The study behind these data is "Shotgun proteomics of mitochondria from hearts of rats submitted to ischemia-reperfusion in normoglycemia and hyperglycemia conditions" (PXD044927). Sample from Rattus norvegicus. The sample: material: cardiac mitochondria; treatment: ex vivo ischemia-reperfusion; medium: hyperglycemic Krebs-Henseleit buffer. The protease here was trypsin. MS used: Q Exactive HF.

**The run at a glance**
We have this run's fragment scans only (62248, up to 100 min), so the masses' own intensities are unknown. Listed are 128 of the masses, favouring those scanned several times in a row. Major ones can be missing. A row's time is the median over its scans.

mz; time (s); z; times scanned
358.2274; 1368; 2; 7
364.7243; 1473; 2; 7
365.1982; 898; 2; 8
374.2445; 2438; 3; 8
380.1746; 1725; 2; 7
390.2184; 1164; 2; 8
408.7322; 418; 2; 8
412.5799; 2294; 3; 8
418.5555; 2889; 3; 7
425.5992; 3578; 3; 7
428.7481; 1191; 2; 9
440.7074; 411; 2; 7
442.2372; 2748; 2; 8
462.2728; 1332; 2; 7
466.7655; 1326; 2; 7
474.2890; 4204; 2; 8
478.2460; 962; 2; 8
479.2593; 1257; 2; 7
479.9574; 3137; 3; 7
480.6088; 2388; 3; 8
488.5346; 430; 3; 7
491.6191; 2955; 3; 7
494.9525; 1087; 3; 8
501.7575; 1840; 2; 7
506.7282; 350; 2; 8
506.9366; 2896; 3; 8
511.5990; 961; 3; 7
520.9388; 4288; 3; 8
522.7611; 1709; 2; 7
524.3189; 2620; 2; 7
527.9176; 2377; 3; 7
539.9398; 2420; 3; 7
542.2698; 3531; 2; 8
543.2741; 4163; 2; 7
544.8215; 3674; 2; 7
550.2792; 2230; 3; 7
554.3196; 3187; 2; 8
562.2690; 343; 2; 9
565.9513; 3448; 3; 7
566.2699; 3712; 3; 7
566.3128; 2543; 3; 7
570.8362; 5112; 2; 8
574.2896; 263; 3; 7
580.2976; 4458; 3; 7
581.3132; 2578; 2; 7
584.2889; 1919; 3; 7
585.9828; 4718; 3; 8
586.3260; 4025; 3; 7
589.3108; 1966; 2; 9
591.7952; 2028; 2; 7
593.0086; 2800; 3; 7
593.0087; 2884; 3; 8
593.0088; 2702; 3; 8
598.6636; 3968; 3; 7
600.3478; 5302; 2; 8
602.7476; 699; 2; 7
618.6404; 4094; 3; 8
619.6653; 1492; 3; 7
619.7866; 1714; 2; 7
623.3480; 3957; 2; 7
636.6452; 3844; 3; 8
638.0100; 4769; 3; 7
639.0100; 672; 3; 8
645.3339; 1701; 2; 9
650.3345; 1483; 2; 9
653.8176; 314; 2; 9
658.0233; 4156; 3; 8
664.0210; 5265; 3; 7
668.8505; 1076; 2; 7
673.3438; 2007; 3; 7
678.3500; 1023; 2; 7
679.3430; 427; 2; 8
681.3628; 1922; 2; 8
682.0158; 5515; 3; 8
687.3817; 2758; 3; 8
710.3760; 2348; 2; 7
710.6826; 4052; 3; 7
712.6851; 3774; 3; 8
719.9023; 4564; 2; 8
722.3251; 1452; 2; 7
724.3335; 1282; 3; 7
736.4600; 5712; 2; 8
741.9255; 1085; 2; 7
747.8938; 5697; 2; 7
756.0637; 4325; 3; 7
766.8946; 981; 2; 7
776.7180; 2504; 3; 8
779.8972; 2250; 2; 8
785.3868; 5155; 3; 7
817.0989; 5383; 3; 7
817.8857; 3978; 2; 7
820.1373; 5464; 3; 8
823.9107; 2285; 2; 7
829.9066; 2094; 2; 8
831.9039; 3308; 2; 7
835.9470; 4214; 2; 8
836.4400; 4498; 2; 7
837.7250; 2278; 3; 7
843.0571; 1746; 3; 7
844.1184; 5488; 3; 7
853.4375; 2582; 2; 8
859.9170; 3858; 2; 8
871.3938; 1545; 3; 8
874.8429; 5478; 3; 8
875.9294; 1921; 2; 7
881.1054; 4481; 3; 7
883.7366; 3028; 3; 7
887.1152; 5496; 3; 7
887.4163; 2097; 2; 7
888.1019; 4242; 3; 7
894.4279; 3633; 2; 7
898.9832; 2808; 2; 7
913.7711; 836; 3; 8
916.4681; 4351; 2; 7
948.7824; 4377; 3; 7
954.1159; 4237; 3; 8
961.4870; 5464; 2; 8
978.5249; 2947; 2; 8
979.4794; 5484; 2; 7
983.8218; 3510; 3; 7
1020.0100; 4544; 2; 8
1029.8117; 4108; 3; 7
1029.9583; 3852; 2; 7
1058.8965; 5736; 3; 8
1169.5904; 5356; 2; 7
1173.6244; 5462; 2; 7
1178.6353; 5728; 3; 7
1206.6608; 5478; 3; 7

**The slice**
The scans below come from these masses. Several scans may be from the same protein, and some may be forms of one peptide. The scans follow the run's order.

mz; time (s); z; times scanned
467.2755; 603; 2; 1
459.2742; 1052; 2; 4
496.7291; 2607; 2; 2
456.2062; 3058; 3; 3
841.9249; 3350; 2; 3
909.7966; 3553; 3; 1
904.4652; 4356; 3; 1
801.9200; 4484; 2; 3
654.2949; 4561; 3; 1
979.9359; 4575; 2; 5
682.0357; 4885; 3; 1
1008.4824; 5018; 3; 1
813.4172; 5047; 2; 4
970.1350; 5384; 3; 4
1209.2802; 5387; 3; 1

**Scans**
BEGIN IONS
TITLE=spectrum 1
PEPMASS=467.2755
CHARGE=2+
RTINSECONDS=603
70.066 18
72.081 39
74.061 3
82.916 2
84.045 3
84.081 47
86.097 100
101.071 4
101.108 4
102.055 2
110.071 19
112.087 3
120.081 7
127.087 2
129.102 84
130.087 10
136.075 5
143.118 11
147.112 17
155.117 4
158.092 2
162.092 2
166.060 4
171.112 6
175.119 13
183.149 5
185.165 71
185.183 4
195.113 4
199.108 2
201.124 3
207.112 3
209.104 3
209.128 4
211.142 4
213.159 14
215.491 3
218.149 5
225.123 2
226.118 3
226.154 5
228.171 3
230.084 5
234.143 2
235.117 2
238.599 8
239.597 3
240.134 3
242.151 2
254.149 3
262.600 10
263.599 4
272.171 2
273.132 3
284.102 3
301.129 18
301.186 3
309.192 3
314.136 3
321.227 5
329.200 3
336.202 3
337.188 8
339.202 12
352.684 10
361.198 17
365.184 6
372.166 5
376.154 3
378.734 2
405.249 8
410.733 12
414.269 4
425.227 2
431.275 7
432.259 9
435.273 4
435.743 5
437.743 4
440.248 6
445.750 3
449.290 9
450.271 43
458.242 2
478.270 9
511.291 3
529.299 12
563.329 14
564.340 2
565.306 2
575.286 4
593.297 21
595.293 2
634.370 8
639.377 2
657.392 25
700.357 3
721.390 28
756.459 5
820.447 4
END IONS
Best match: IVKDLM[Oxidation]AK
Posterior probability: 0.99
Source protein: Phosphoglycerate kinase 1 (Pgk1, P16617)
Matched peaks:
86.097 → L/I immonium
129.102 → y1-H2O
185.165 → a2
84.081 → K-NH3 immonium
72.081 → V immonium
721.390 → y6
657.392 → y6-CH4SO
593.297 → y5
361.198 → y6++
147.112 → y1
213.159 → b2
410.733 → y7++
529.299 → y5-CH4SO
130.087 → y1-NH3
352.684 → y6-NH3++
478.270 → y4
365.184 → y3
756.459 → y7-CH4SO
218.149 → y2
435.273 → parent-CH4SO++
101.108 → K immonium
414.269 → y4-CH4SO
575.286 → y5-H2O
301.186 → y3-CH4SO
201.124 → y2-NH3
329.200 → y6-CH4SO++
376.154 → int(DLM[Oxidation])
378.734 → y7-CH4SO++

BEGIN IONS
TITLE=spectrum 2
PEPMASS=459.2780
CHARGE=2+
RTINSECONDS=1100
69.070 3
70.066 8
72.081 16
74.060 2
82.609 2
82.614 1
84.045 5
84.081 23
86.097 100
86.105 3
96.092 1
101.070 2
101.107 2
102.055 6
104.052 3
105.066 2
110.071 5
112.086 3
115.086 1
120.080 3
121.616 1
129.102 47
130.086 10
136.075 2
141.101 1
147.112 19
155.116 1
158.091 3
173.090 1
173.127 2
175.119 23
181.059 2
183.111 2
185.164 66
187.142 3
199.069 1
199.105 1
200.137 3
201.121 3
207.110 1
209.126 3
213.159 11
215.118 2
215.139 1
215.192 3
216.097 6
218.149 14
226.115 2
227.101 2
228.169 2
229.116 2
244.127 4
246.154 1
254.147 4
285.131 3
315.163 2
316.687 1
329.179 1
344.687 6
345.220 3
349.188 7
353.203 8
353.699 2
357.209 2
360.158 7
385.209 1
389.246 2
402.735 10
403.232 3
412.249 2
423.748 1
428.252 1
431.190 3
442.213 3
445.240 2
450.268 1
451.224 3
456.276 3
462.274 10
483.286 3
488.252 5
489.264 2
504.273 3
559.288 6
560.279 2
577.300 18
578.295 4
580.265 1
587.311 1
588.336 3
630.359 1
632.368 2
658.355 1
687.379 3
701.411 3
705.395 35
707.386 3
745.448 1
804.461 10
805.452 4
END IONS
Compared with scan 1, the neutral mass is about 16.00 Da lighter. Recurring here: scan 1's b2, y1 and y2. Moved by the same mass, divided by the ion's charge: scan 1's y3 to 349.188, y4 to 462.274, y5 to 577.300, y6 to 705.395, y6++ to 353.203.
Best match: IVKDLMAK
Posterior probability: 0.99
Source protein: Phosphoglycerate kinase 1 (Pgk1, P16617)
Matched peaks:
86.097 → L/I immonium
185.164 → a2
129.102 → y1-H2O
705.395 → y6
84.081 → K-NH3 immonium
147.112 → y1
577.300 → y5
72.081 → V immonium
218.149 → y2
213.159 → b2
462.274 → y4
402.735 → y7++
804.461 → y7
130.086 → y1-NH3
353.203 → y6++
349.188 → y3
360.158 → int(DLM)
559.288 → y5-H2O
344.687 → y6-NH3++
488.252 → int(KDLM)
244.127 → int(KD)
201.121 → y2-NH3
200.137 → y2-H2O
687.379 → y6-H2O
456.276 → b4
104.052 → M immonium
229.116 → int(DL)
228.169 → int(VK)
560.279 → y5-NH3
101.107 → K immonium
450.268 → parent-H2O++

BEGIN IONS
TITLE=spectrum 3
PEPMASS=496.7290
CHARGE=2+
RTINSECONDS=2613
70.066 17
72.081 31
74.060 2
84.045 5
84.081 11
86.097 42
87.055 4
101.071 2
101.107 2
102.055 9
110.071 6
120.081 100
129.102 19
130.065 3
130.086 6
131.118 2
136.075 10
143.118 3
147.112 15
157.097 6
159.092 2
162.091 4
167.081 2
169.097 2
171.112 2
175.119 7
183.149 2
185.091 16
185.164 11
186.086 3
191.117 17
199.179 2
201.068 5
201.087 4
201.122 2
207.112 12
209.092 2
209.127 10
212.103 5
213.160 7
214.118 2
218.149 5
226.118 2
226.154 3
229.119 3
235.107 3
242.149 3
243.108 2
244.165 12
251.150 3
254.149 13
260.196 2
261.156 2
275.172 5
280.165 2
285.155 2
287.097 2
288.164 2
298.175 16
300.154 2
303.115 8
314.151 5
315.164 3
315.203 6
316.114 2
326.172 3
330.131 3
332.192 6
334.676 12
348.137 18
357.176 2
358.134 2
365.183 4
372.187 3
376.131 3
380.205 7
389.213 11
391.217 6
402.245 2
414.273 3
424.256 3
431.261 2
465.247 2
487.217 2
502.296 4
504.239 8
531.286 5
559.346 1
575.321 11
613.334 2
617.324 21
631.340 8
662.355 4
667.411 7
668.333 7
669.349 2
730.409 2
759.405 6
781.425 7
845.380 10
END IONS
Best match: FC[Nethylmaleimide]LDNGAK
Posterior probability: 0.99
Source protein: Phosphoglycerate kinase 1 (Pgk1, P16617)
Matched peaks:
120.081 → F immonium
86.097 → L/I immonium
617.324 → y6
129.102 → y1-H2O
348.137 → a2
147.112 → y1
84.081 → K-NH3 immonium
389.213 → y4
845.380 → y7
504.239 → y5
130.086 → y1-NH3
218.149 → y2
275.172 → y3
87.055 → N immonium
376.131 → b2
372.187 → y4-NH3
201.122 → y2-NH3
287.097 → int(DNG)
101.107 → K immonium
487.217 → y5-NH3
243.108 → int(NGA)
358.134 → int(DNGA)
Likely also present: LQDAEEAVEAVNAK, 3+, precursor 496.25. Ions: b2 242.149, y3 332.192, b3 357.176, y4 431.261, y5 502.296, y6 631.340, y7 730.409

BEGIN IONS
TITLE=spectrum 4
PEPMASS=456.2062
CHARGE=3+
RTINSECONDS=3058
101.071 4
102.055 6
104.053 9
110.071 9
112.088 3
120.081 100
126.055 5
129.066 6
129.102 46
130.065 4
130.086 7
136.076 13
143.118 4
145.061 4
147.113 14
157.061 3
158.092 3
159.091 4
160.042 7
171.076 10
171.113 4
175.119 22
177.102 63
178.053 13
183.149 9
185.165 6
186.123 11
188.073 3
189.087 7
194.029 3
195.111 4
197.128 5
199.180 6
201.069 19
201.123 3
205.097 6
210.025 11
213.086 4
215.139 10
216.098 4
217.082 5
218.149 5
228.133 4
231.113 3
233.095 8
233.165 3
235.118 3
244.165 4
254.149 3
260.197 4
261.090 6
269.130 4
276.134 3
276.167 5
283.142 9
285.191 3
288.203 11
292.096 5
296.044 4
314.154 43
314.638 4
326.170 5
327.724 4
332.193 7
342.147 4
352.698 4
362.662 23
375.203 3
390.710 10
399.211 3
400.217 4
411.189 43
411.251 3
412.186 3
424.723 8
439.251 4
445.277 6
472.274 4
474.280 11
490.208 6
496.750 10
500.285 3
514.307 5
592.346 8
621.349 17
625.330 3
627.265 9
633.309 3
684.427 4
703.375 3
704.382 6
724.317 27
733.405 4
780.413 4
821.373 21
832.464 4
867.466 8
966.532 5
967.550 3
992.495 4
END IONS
Best match: GFC[Nethylmaleimide]LPPHC[Nethylmaleimide]SR
Posterior probability: 0.99
Source protein: Creatine kinase B-type (Ckb, P07335)
Matched peaks:
120.081 → F immonium
177.102 → a2
411.189 → y6++
724.317 → y5
362.662 → y5++
175.119 → y1
821.373 → y6
110.071 → H immonium
627.265 → y4
205.097 → b2
490.208 → y3
158.092 → y1-NH3
112.088 → R-NH3 immonium
Likely also present: TDGKVFQFLNAK, 3+, precursor 456.58. Ions: y1 147.113, b2 217.082, y2 218.149, y3 332.193, y4 445.277, y5 592.346, y7 867.466, y8 966.532

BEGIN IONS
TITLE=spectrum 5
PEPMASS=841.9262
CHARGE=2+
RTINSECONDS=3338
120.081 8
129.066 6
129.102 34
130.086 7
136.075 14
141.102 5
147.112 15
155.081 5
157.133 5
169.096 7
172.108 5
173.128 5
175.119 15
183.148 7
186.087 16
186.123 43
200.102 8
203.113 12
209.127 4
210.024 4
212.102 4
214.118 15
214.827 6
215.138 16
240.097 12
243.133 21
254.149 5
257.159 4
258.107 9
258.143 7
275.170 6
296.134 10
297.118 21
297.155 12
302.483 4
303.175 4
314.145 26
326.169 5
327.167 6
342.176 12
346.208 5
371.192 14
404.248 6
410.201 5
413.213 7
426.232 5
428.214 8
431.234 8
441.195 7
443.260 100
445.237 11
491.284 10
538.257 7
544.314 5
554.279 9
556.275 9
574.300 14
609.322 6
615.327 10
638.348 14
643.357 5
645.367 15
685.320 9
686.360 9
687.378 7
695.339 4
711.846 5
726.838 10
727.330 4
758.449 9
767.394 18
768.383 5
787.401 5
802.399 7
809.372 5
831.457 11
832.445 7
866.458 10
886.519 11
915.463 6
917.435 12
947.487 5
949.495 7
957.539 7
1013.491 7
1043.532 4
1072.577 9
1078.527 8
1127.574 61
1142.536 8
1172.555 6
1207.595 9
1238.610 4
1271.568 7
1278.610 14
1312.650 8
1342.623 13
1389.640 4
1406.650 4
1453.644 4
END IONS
Best match: LEQGQPIDDLMPAQK
Posterior probability: 0.99
Source protein: Creatine kinase B-type (Ckb, P07335)
Matched peaks:
443.260 → y4
1127.574 → y10
129.102 → y1-H2O
314.145 → int(QGQ)
243.133 → b2
215.138 → a2
147.112 → y1
574.300 → y5
371.192 → b3
917.435 → y8
297.155 → int(PAQ)
554.279 → int(PIDDL)
556.275 → b5
685.320 → int(PIDDLM)
428.214 → b4
1312.650 → y12
441.195 → int(PIDD)
130.086 → y1-NH3
258.143 → y2-NH3
1013.491 → y9-NH3
538.257 → b5-H2O
687.378 → y6
275.170 → y2
426.232 → y4-NH3
326.169 → int(PID)
346.208 → y3
410.201 → b4-H2O
1238.610 → y11-NH3
257.159 → y2-H2O

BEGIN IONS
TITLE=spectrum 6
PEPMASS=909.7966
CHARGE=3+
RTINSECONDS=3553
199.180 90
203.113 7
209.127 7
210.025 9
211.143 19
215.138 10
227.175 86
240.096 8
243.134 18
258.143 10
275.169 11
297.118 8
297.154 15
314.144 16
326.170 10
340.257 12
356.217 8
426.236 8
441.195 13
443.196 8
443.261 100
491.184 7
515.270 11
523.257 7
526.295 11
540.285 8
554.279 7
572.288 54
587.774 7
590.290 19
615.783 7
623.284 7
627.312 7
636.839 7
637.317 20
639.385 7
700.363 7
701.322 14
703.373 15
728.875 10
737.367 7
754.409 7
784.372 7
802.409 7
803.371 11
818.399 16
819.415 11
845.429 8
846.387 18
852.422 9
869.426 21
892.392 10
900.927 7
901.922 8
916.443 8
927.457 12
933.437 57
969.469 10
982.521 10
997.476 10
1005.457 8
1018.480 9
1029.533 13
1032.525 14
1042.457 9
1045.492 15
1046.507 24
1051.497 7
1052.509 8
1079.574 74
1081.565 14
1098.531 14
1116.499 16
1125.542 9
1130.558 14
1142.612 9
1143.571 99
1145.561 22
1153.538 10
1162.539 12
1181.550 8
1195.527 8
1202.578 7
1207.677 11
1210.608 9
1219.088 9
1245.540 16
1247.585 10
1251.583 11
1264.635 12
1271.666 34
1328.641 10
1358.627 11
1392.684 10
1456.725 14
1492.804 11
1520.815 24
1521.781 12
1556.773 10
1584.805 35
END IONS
Best match: LLIEM[Oxidation]EQRLEQGQPIDDLM[Oxidation]PAQK
Posterior probability: 0.99
Source protein: Creatine kinase B-type (Ckb, P07335)
Matched peaks:
443.261 → y4
1143.571 → y10
199.180 → a2
227.175 → b2
933.437 → y8
572.288 → y10++
1584.805 → b13
1271.666 → b10
1046.507 → y9
869.426 → y8-CH4SO
590.290 → y5
211.143 → int(PI)
243.134 → int(IE)
314.144 → int(QGQ)
818.399 → y7
297.154 → int(PAQ)
703.373 → y6
1456.725 → b12
441.195 → int(PIDD)
1029.533 → b8
340.257 → b3
515.270 → b8++
275.169 → y2
526.295 → y5-CH4SO
258.143 → y2-NH3
326.170 → int(PID)
215.138 → int(IE-CO)
1328.641 → y12
728.875 → b12++
1142.612 → b9
1125.542 → y10-H2O
356.217 → int(LIE)
426.236 → y4-NH3
540.285 → y10-CH4SO++
700.363 → b11++
627.312 → y11-H2O++
784.372 → y14-H2O++
754.409 → y7-CH4SO
554.279 → int(PIDDL)

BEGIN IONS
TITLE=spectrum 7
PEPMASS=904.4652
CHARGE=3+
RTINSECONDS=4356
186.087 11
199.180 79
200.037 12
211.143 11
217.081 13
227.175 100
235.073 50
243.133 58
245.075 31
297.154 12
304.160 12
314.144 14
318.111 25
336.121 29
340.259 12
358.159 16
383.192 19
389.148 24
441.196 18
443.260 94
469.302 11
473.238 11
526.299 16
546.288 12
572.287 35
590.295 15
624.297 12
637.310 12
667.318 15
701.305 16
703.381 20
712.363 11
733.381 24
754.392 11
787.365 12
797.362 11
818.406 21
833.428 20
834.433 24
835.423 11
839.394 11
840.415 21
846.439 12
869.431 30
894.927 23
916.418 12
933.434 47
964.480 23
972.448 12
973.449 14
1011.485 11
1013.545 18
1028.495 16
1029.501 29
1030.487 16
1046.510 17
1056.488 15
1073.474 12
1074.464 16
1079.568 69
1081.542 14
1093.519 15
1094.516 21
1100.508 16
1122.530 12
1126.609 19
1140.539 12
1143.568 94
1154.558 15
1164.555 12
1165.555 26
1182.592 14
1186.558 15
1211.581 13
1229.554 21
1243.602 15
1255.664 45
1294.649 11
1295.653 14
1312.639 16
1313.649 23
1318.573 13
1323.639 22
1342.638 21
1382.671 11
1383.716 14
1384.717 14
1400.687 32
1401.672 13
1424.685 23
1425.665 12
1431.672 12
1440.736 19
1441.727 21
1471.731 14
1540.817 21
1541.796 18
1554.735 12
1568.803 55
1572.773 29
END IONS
Relative to scan 6, the neutral mass is about 15.99 Da lighter. Recurring here: that scan's y4, y5, y6, y7, y8, y9, y10 and y10++. Moved by the same mass: scan 6's b8 to 1013.545, b9 to 1126.609, b10 to 1255.664, b12 to 1440.736, b13 to 1568.803.
Best match: LLIEMEQRLEQGQPIDDLM[Oxidation]PAQK
Posterior probability: 0.99
Source protein: Creatine kinase B-type (Ckb, P07335)
Matched peaks:
227.175 → b2
1143.568 → y10
443.260 → y4
199.180 → a2
1079.568 → y10-CH4SO
1568.803 → b13
933.434 → y8
1255.664 → b10
572.287 → y10++
869.431 → y8-CH4SO
1029.501 → y9-NH3
389.148 → int(MEQ)
840.415 → b7-NH3
1441.727 → b12 M+1
818.406 → y7
1540.817 → a13
703.381 → y6
833.428 → b14++
1440.736 → b12
1126.609 → b9
1013.545 → b8
441.196 → int(PIDD)
1046.510 → y9
526.299 → y5-CH4SO
1028.495 → y9-H2O
1186.558 → y20++
590.295 → y5
1154.558 → y20-CH4SO++
1384.717 → b11 M+1
1383.716 → b11
314.144 → int(QGQ)
916.418 → y8-NH3
297.154 → int(PAQ)
340.259 → b3
712.363 → b12-NH3++
469.302 → b4

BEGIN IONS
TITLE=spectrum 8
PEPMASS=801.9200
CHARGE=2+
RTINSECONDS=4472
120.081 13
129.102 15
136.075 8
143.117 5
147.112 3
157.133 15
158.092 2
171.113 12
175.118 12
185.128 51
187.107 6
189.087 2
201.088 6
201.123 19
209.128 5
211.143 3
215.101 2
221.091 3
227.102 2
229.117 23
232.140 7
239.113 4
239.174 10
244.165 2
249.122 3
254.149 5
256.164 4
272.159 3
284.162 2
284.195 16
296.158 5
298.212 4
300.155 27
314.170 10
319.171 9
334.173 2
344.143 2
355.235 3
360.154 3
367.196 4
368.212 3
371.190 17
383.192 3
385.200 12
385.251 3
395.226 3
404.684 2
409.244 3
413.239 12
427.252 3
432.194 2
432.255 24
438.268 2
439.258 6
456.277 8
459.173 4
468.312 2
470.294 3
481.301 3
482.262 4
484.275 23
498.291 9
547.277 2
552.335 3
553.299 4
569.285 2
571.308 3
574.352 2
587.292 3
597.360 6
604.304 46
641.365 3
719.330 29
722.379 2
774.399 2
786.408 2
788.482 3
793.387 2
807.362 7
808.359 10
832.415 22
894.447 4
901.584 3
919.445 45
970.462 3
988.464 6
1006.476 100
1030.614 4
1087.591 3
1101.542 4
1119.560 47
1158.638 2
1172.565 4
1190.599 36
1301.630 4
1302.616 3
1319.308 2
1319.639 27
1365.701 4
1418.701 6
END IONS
Best match: LAVEALSSLDGDLSGR
Posterior probability: 0.99
Source protein: Creatine kinase B-type (Ckb, P07335)
Matched peaks:
1006.476 → y10
185.128 → b2
1119.560 → y11
604.304 → y6
919.445 → y9
1190.599 → y12
719.330 → y7
300.155 → int(AVE)
1319.639 → y13
432.255 → y4
229.117 → int(VE)
484.275 → b5
832.415 → y8
201.123 → int(LS)
371.190 → int(AVEA)
284.195 → b3
157.133 → a2
413.239 → b4
171.113 → int(AV)
175.118 → y1
314.170 → int(EAL)
319.171 → y3
456.277 → a5
232.140 → y2
597.360 → b6
988.464 → y10-H2O
1418.701 → y14
201.088 → int(EA)
296.158 → int(EAL-H2O)
143.117 → int(AV-CO)
254.149 → int(ALS-H2O)
1301.630 → y13-H2O
1101.542 → y11-H2O
395.226 → b4-H2O
272.159 → int(ALS)
1302.616 → y13-NH3
587.292 → y12-NH3++
158.092 → y1-NH3
547.277 → y5

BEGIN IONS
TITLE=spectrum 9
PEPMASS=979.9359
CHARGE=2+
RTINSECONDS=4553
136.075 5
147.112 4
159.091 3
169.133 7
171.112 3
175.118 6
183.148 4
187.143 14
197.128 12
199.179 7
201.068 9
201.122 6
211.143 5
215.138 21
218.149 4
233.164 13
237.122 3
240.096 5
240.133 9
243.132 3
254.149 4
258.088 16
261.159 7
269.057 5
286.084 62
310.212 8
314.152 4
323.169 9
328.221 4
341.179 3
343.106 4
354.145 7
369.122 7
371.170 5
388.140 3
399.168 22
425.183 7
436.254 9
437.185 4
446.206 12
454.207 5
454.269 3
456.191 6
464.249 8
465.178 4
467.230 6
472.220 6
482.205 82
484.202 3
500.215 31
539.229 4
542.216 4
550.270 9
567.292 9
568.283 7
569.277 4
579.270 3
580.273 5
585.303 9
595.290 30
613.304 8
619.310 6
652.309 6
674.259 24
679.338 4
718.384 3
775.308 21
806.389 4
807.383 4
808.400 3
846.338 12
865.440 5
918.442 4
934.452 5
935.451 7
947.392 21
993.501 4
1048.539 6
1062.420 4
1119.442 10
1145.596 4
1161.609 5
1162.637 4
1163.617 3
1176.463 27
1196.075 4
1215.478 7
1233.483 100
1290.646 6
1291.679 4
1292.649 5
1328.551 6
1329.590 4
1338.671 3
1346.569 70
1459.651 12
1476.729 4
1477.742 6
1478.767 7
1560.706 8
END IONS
Best match: GC[Nethylmaleimide]ITIIGGGDTATC[Nethylmaleimide]C[Nethylmaleimide]AK
Posterior probability: 0.99
Source protein: Phosphoglycerate kinase 1 (Pgk1, P16617)
Matched peaks:
1233.483 → y11
482.205 → b4-H2O
1346.569 → y12
286.084 → b2
500.215 → b4
595.290 → b5-H2O
1176.463 → y10
674.259 → y4
399.168 → b3
947.392 → y7
215.138 → int(IT)
775.308 → y5
258.088 → a2
187.143 → int(IT-CO)
197.128 → int(IT-H2O)
1459.651 → y13
846.338 → y6
446.206 → y3
1119.442 → y9
585.303 → a5
613.304 → b5
1560.706 → y14
310.212 → int(ITI-H2O)
1215.478 → y11-H2O
472.220 → a4
1328.551 → y12-H2O
201.122 → y2-NH3
371.170 → a3
328.221 → int(ITI)
1062.420 → y8
218.149 → y2
147.112 → y1
171.112 → int(IG)

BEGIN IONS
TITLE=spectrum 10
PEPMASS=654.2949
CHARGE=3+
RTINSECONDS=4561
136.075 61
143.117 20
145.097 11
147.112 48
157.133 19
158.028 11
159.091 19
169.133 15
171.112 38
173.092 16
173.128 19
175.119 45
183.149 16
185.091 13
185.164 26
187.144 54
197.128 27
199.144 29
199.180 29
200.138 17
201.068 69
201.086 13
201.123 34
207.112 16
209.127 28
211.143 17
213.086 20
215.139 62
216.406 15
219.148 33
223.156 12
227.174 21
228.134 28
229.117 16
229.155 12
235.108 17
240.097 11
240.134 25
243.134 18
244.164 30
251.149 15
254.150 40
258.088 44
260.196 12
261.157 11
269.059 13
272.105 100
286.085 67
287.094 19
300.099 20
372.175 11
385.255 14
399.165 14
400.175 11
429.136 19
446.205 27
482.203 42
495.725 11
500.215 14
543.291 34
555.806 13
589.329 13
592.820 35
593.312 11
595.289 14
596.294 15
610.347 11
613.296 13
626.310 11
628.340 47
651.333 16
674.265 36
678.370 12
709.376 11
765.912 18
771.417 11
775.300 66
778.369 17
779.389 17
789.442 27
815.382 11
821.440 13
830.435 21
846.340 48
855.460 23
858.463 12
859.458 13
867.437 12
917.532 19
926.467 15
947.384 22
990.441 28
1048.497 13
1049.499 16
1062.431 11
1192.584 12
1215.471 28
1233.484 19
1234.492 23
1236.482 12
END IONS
Best match: GC[Nethylmaleimide]ITIIGGGDTATC[Nethylmaleimide]C[Nethylmaleimide]AK selected as M+2
Posterior probability: 0.99
Source protein: Phosphoglycerate kinase 1 (Pgk1, P16617)
Matched peaks:
286.085 → b2
775.300 → y5
147.112 → y1
846.340 → y6
258.088 → a2
482.203 → b4-H2O
674.265 → y4
201.123 → y2-NH3
228.134 → int(IGG)
1215.471 → y11-H2O
446.205 → y3
1234.492 → y11 M+1
947.384 → y7
1233.484 → y11
200.138 → y2-H2O
596.294 → b5-H2O M+1
399.165 → b3
500.215 → b4
595.289 → b5-H2O
613.296 → b5
1062.431 → y8

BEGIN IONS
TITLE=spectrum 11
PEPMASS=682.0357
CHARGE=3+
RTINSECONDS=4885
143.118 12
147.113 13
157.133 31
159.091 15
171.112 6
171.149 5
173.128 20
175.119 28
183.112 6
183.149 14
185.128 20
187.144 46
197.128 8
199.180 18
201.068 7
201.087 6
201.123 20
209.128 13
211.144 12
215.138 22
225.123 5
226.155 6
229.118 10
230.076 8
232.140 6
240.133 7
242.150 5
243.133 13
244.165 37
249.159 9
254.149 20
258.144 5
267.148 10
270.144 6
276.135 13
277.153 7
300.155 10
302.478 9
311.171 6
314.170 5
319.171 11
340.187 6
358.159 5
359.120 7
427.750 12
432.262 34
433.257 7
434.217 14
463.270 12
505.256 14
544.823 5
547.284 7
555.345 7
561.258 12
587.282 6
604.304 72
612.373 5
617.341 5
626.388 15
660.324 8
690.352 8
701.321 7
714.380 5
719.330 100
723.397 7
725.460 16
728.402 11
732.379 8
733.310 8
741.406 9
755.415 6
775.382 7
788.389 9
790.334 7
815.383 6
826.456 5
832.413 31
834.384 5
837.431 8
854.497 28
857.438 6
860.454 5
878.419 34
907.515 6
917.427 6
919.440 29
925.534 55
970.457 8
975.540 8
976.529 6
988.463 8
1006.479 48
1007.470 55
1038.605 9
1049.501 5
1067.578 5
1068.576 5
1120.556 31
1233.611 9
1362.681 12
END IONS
Compared with scan 8, the neutral mass is about 441.26 Da heavier. The peaks in common include that scan's y2, y3, y5, y6, y7, y8, y9 and y10. Shifted by that mass: scan 8's b2 to 626.388 (b6 here), b3 to 725.460 (b7 here), b4 to 854.497 (b8 here), b5 to 925.534 (b9 here).
Best match: AIEKLAVEALSSLDGDLSGR
Posterior probability: 0.99
Source protein: Creatine kinase B-type (Ckb, P07335)
Matched peaks:
719.330 → y7
604.304 → y6
925.534 → b9
1006.479 → y10
157.133 → a2
832.413 → y8
919.440 → y9
175.119 → y1
854.497 → b8
215.138 → int(IE-CO)
173.128 → int(LS-CO)
201.123 → int(LS)
185.128 → b2
725.460 → b7
626.388 → b6
243.133 → int(IE)
143.118 → int(AV-CO)
463.270 → b9++
427.750 → b8++
319.171 → y3
300.155 → int(AVE)
229.118 → int(VE)
660.324 → y13++
988.463 → y10-H2O
555.345 → b5
240.133 → int(EK-H2O)
547.284 → y5
701.321 → y7-H2O
232.140 → y2
183.112 → int(LS-H2O)
171.112 → int(AV)
815.383 → y8-NH3
201.087 → int(EA)
907.515 → b9-H2O
587.282 → y6-NH3
314.170 → b3
225.123 → int(IE-H2O)
258.144 → int(EK)

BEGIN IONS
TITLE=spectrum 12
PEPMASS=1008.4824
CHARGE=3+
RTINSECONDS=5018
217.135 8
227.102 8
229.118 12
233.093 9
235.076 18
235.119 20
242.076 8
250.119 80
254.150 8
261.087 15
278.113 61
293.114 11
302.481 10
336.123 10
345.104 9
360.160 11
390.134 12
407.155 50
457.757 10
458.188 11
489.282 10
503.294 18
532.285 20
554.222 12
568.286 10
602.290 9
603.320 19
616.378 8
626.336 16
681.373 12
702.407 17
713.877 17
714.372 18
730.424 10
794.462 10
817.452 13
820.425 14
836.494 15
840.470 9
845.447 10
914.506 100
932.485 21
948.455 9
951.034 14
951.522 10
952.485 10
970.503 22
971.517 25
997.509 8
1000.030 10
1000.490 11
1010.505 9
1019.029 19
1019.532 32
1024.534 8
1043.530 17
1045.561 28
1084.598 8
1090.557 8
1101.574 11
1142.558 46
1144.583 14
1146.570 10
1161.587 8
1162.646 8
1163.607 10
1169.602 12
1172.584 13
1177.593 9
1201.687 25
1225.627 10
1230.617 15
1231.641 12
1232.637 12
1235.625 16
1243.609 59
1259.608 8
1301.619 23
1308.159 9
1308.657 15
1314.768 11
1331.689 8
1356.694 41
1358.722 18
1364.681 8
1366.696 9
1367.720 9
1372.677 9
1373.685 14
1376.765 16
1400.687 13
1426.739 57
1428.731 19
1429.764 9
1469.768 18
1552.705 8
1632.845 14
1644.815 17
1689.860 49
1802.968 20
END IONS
Best match: NYEFMWN[Deamidated]PHLGYILTC[Nethylmaleimide]PSNLGTGLR selected as M+1
Posterior probability: 0.65
Alternatives: NYEFMWNPHLGYILTC[Nethylmaleimide]PSNLGTGLR selected as M+2 - 0.20
Source protein: Creatine kinase B-type (Ckb, P07335)
Matched peaks (first sequence):
914.506 → y9
250.119 → a2
278.113 → b2
1243.609 → y11
407.155 → b3
1689.860 → y15
1142.558 → y10
1356.694 → y12
1019.532 → y18++ M+1
970.503 → y17++
1802.968 → y16
235.119 → int(PH)
1019.029 → y18++
503.294 → y5
1469.768 → y13
1308.657 → y22++
261.087 → b2-NH3
1632.845 → y14
817.452 → y8
1169.602 → y20++
554.222 → b4
681.373 → int(PHLGYI)
390.134 → b3-NH3
293.114 → int(YE)
457.757 → y9++
730.424 → y7
568.286 → int(PHLGY)
845.447 → y15++
1010.505 → y18-NH3++
616.378 → y6

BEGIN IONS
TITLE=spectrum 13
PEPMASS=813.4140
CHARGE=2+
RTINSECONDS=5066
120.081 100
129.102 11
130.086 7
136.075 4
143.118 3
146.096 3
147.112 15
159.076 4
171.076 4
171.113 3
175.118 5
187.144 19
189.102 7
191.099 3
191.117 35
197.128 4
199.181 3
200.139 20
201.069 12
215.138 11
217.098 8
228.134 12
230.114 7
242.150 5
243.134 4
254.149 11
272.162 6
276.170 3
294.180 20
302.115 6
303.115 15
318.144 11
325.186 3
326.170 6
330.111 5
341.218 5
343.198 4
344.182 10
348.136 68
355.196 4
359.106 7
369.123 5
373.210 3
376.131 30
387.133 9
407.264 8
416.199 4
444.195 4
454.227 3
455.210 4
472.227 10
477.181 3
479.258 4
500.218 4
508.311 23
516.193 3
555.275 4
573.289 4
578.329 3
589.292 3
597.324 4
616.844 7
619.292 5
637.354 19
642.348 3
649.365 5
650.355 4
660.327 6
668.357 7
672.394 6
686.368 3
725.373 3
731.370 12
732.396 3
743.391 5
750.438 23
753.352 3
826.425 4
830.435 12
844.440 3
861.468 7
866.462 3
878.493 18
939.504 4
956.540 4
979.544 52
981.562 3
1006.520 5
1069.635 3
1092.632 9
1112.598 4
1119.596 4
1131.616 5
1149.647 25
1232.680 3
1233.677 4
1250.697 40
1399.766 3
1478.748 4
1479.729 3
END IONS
Best match: FC[Nethylmaleimide]TGLTQIETLFK
Posterior probability: 0.99
Source protein: Creatine kinase B-type (Ckb, P07335)
Matched peaks:
120.081 → F immonium
348.136 → a2
979.544 → y8
1250.697 → y11
376.131 → b2
1149.647 → y10
750.438 → y6
508.311 → y4
294.180 → y2
637.354 → y5
187.144 → int(LT-CO)
878.493 → y7
147.112 → y1
731.370 → y12-NH3++
215.138 → int(LT)
129.102 → y1-H2O
254.149 → int(TGL-H2O)
344.182 → int(IET)
387.133 → int(C[Nethylmaleimide]TG)
1092.632 → y9
407.264 → y3
230.114 → int(TQ)
861.468 → y7-NH3
616.844 → y11-H2O++
130.086 → y1-NH3
272.162 → int(TGL)
302.115 → int(C[Nethylmaleimide]T-CO)
326.170 → int(IET-H2O)
242.150 → int(QI)
369.123 → int(C[Nethylmaleimide]TG-H2O)
330.111 → int(C[Nethylmaleimide]T)
1233.677 → y11-NH3
343.198 → int(LTQ)
159.076 → int(TG)
500.218 → int(C[Nethylmaleimide]TGL)
243.134 → int(IE)
1478.748 → y12
197.128 → int(LT-H2O)
171.113 → int(GL)
143.118 → int(GL-CO)
516.193 → b4-H2O
276.170 → y2-H2O
325.186 → int(LTQ-H2O)
477.181 → b3
373.210 → int(TGLT)
1232.680 → y11-H2O

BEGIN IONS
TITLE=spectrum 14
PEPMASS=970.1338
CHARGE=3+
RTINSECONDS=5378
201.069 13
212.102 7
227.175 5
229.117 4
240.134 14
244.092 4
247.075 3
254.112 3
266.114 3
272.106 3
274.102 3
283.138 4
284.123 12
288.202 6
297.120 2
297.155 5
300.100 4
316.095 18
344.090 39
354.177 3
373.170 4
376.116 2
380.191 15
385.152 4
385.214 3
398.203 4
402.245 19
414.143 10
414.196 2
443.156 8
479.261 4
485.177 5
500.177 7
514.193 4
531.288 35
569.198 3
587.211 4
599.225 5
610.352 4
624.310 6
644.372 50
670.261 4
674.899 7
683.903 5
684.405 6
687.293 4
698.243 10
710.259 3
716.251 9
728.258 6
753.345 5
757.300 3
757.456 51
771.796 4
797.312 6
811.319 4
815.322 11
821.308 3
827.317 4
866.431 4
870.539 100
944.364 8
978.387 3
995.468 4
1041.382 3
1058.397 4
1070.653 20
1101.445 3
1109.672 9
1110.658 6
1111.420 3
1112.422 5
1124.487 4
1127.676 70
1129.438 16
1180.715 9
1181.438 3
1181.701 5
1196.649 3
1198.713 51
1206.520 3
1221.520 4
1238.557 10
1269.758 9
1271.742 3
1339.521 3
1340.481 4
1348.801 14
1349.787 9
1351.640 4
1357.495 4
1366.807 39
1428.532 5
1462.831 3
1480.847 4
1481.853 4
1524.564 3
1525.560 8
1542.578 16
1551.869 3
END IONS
Best match: DC[Nethylmaleimide]VGSEVENAC[Nethylmaleimide]ANPAAGTVILLENLR
Posterior probability: 0.99
Source protein: Phosphoglycerate kinase 1 (Pgk1, P16617)
Matched peaks:
870.539 → y7
1127.676 → y10
757.456 → y6
1198.713 → y11
644.372 → y5
344.090 → b2
1366.807 → y13
531.288 → y4
1070.653 → y9
402.245 → y3
316.095 → a2
1542.578 → b13
1129.438 → b10
240.134 → int(PAA)
1348.801 → y13-H2O
815.322 → b7
698.243 → b6-H2O
414.143 → int(NAC[Nethylmaleimide])
716.251 → b6
1269.758 → y12
1349.787 → y13-NH3
1109.672 → y10-H2O
443.156 → b3
1525.560 → b13-NH3
944.364 → b8
500.177 → b4
212.102 → int(NP)
674.899 → y13-H2O++
797.312 → b7-H2O
288.202 → y2
684.405 → y13++ M+1
1110.658 → y10-NH3
227.175 → int(IL)
1428.532 → b12
683.903 → y13++
1112.422 → b10-NH3
485.177 → int(NAC[Nethylmaleimide]A)
297.155 → int(PAAG)
1058.397 → b9
398.203 → int(PAAGT)
1357.495 → b11
283.138 → int(ANP)
587.211 → b5
1481.853 → y14 M+1
244.092 → int(EN)
385.152 → int(C[Nethylmaleimide]VG)
1340.481 → b11-NH3
373.170 → int(VGSE)
1480.847 → y14
300.100 → int(AC[Nethylmaleimide])
229.117 → int(EV)
274.102 → int(GSE)
1041.382 → b9-NH3
569.198 → b5-H2O
354.177 → int(ANPA)
1524.564 → b13-H2O
272.106 → int(AC[Nethylmaleimide]-CO)
385.214 → y3-NH3
1551.869 → y15
1462.831 → y14-H2O
1101.445 → a10
414.196 → int(VENA)

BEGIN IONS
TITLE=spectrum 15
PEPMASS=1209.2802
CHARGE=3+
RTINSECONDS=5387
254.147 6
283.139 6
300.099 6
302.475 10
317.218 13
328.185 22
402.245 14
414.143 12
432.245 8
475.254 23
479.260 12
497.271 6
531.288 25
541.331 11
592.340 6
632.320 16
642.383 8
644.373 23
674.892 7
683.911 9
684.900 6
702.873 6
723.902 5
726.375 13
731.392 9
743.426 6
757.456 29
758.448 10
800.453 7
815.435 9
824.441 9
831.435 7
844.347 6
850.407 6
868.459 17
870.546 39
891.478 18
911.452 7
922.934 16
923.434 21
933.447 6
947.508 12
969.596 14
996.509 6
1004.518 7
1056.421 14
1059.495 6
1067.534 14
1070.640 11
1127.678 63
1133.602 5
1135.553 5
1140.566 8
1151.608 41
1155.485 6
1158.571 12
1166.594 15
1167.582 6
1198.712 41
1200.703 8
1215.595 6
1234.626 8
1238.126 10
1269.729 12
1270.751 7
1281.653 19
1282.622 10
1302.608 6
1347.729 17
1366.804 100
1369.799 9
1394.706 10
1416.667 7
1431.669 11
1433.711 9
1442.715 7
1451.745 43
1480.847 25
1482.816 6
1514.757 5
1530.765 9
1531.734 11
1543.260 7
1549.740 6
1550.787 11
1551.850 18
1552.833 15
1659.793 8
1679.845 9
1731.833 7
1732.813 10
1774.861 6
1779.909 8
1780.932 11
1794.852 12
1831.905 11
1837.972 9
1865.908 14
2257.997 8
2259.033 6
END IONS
Best match: DVLFLKDC[Nethylmaleimide]VGSEVENAC[Nethylmaleimide]ANPAAGTVILLENLR selected as M+2
Posterior probability: 0.95
Source protein: Phosphoglycerate kinase 1 (Pgk1, P16617)
Matched peaks:
1366.804 → y13
1127.678 → y10
1198.712 → y11
870.546 → y7
757.456 → y6
531.288 → y4
1480.847 → y14
475.254 → b4
644.373 → y5
328.185 → b3
923.434 → b16++ M+1
922.934 → b16++
969.596 → y8
402.245 → y3
1158.571 → b9
1269.729 → y12
414.143 → int(NAC[Nethylmaleimide])
1070.640 → y9
1431.669 → b12
683.911 → y13++
1530.765 → b13
1659.793 → b14
1779.909 → y16
1140.566 → b9-H2O
2257.997 → b19
674.892 → y13-H2O++
497.271 → int(PAAGTV)
1215.595 → b10
300.099 → int(AC[Nethylmaleimide])
283.139 → int(ANP)

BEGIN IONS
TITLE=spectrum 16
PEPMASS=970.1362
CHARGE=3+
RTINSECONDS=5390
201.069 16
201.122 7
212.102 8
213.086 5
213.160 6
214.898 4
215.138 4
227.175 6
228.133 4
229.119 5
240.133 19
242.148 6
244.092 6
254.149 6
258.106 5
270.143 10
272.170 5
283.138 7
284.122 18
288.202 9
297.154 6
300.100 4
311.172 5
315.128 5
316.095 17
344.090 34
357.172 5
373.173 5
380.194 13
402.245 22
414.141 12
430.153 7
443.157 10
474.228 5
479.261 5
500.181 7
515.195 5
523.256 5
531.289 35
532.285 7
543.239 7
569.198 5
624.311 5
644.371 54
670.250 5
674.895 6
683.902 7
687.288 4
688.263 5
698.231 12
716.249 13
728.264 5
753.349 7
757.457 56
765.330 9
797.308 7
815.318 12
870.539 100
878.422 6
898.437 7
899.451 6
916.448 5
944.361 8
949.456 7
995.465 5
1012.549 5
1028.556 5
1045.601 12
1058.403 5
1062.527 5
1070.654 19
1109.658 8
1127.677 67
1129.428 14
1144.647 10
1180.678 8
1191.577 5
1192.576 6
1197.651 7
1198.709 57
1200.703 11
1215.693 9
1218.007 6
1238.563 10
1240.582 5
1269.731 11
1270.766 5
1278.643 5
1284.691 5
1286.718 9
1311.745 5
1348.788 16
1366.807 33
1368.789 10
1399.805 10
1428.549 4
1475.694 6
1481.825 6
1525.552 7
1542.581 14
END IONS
The same precursor as scan 14 and at about the same time. Recurring here: scan 14's y6, y7, y9, y10, y11, y12, y13 and y13++.
Best match: DC[Nethylmaleimide]VGSEVENAC[Nethylmaleimide]ANPAAGTVILLENLR
Posterior probability: 0.99
Source protein: Phosphoglycerate kinase 1 (Pgk1, P16617)
Matched peaks:
870.539 → y7
1127.677 → y10
1198.709 → y11
757.457 → y6
644.371 → y5
531.289 → y4
344.090 → b2
1366.807 → y13
402.245 → y3
1070.654 → y9
240.133 → int(PAA)
316.095 → a2
1348.788 → y13-H2O
1129.428 → b10
1542.581 → b13
716.249 → b6
815.318 → b7
414.141 → int(NAC[Nethylmaleimide])
698.231 → b6-H2O
1269.731 → y12
443.157 → b3
288.202 → y2
944.361 → b8
1109.658 → y10-H2O
212.102 → int(NP)
797.308 → b7-H2O
283.138 → int(ANP)
500.181 → b4
201.122 → int(TV)
683.902 → y13++
1525.552 → b13-NH3
244.092 → int(EN)
674.895 → y13-H2O++
297.154 → int(PAAG)
227.175 → int(IL)
213.160 → int(VI)
373.173 → int(VGSE)
315.128 → int(ENA)
229.119 → int(EV)
688.263 → a6
569.198 → b5-H2O
1058.403 → b9
300.100 → int(AC[Nethylmaleimide])
228.133 → int(NL)
1428.549 → b12

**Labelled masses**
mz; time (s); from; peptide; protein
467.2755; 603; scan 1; IVKDLM[Oxidation]AK; Pgk1
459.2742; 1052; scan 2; IVKDLMAK; Pgk1
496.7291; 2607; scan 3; FC[Nethylmaleimide]LDNGAK; Pgk1
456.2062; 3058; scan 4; GFC[Nethylmaleimide]LPPHC[Nethylmaleimide]SR; Ckb
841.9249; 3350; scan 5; LEQGQPIDDLMPAQK; Ckb
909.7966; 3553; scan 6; LLIEM[Oxidation]EQRLEQGQPIDDLM[Oxidation]PAQK; Ckb
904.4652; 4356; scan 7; LLIEMEQRLEQGQPIDDLM[Oxidation]PAQK; Ckb
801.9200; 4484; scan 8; LAVEALSSLDGDLSGR; Ckb
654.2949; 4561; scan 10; GC[Nethylmaleimide]ITIIGGGDTATC[Nethylmaleimide]C[Nethylmaleimide]AK selected as M+2; Pgk1
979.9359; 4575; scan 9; GC[Nethylmaleimide]ITIIGGGDTATC[Nethylmaleimide]C[Nethylmaleimide]AK; Pgk1
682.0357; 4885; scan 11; AIEKLAVEALSSLDGDLSGR; Ckb
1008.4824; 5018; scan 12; NYEFMWN[Deamidated]PHLGYILTC[Nethylmaleimide]PSNLGTGLR selected as M+1 (uncertain); Ckb
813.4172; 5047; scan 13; FC[Nethylmaleimide]TGLTQIETLFK; Ckb
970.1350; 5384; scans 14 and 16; DC[Nethylmaleimide]VGSEVENAC[Nethylmaleimide]ANPAAGTVILLENLR; Pgk1
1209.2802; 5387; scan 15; DVLFLKDC[Nethylmaleimide]VGSEVENAC[Nethylmaleimide]ANPAAGTVILLENLR selected as M+2; Pgk1

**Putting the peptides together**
- Scans 1, 2, 3, 9, 10, 14, 15 and 16: 5 peptides of Phosphoglycerate kinase 1 (Pgk1, P16617). These scans cover residues 49-56, 92-123, 265-272 and 366-382 of its 417 residues.
- Scans 4, 5, 6, 7, 8, 11, 12 and 13: 7 peptides of Creatine kinase B-type (Ckb, P07335). These scans cover residues 139-148, 153-172, 253-265, 268-292 and 359-381 of its 381 residues.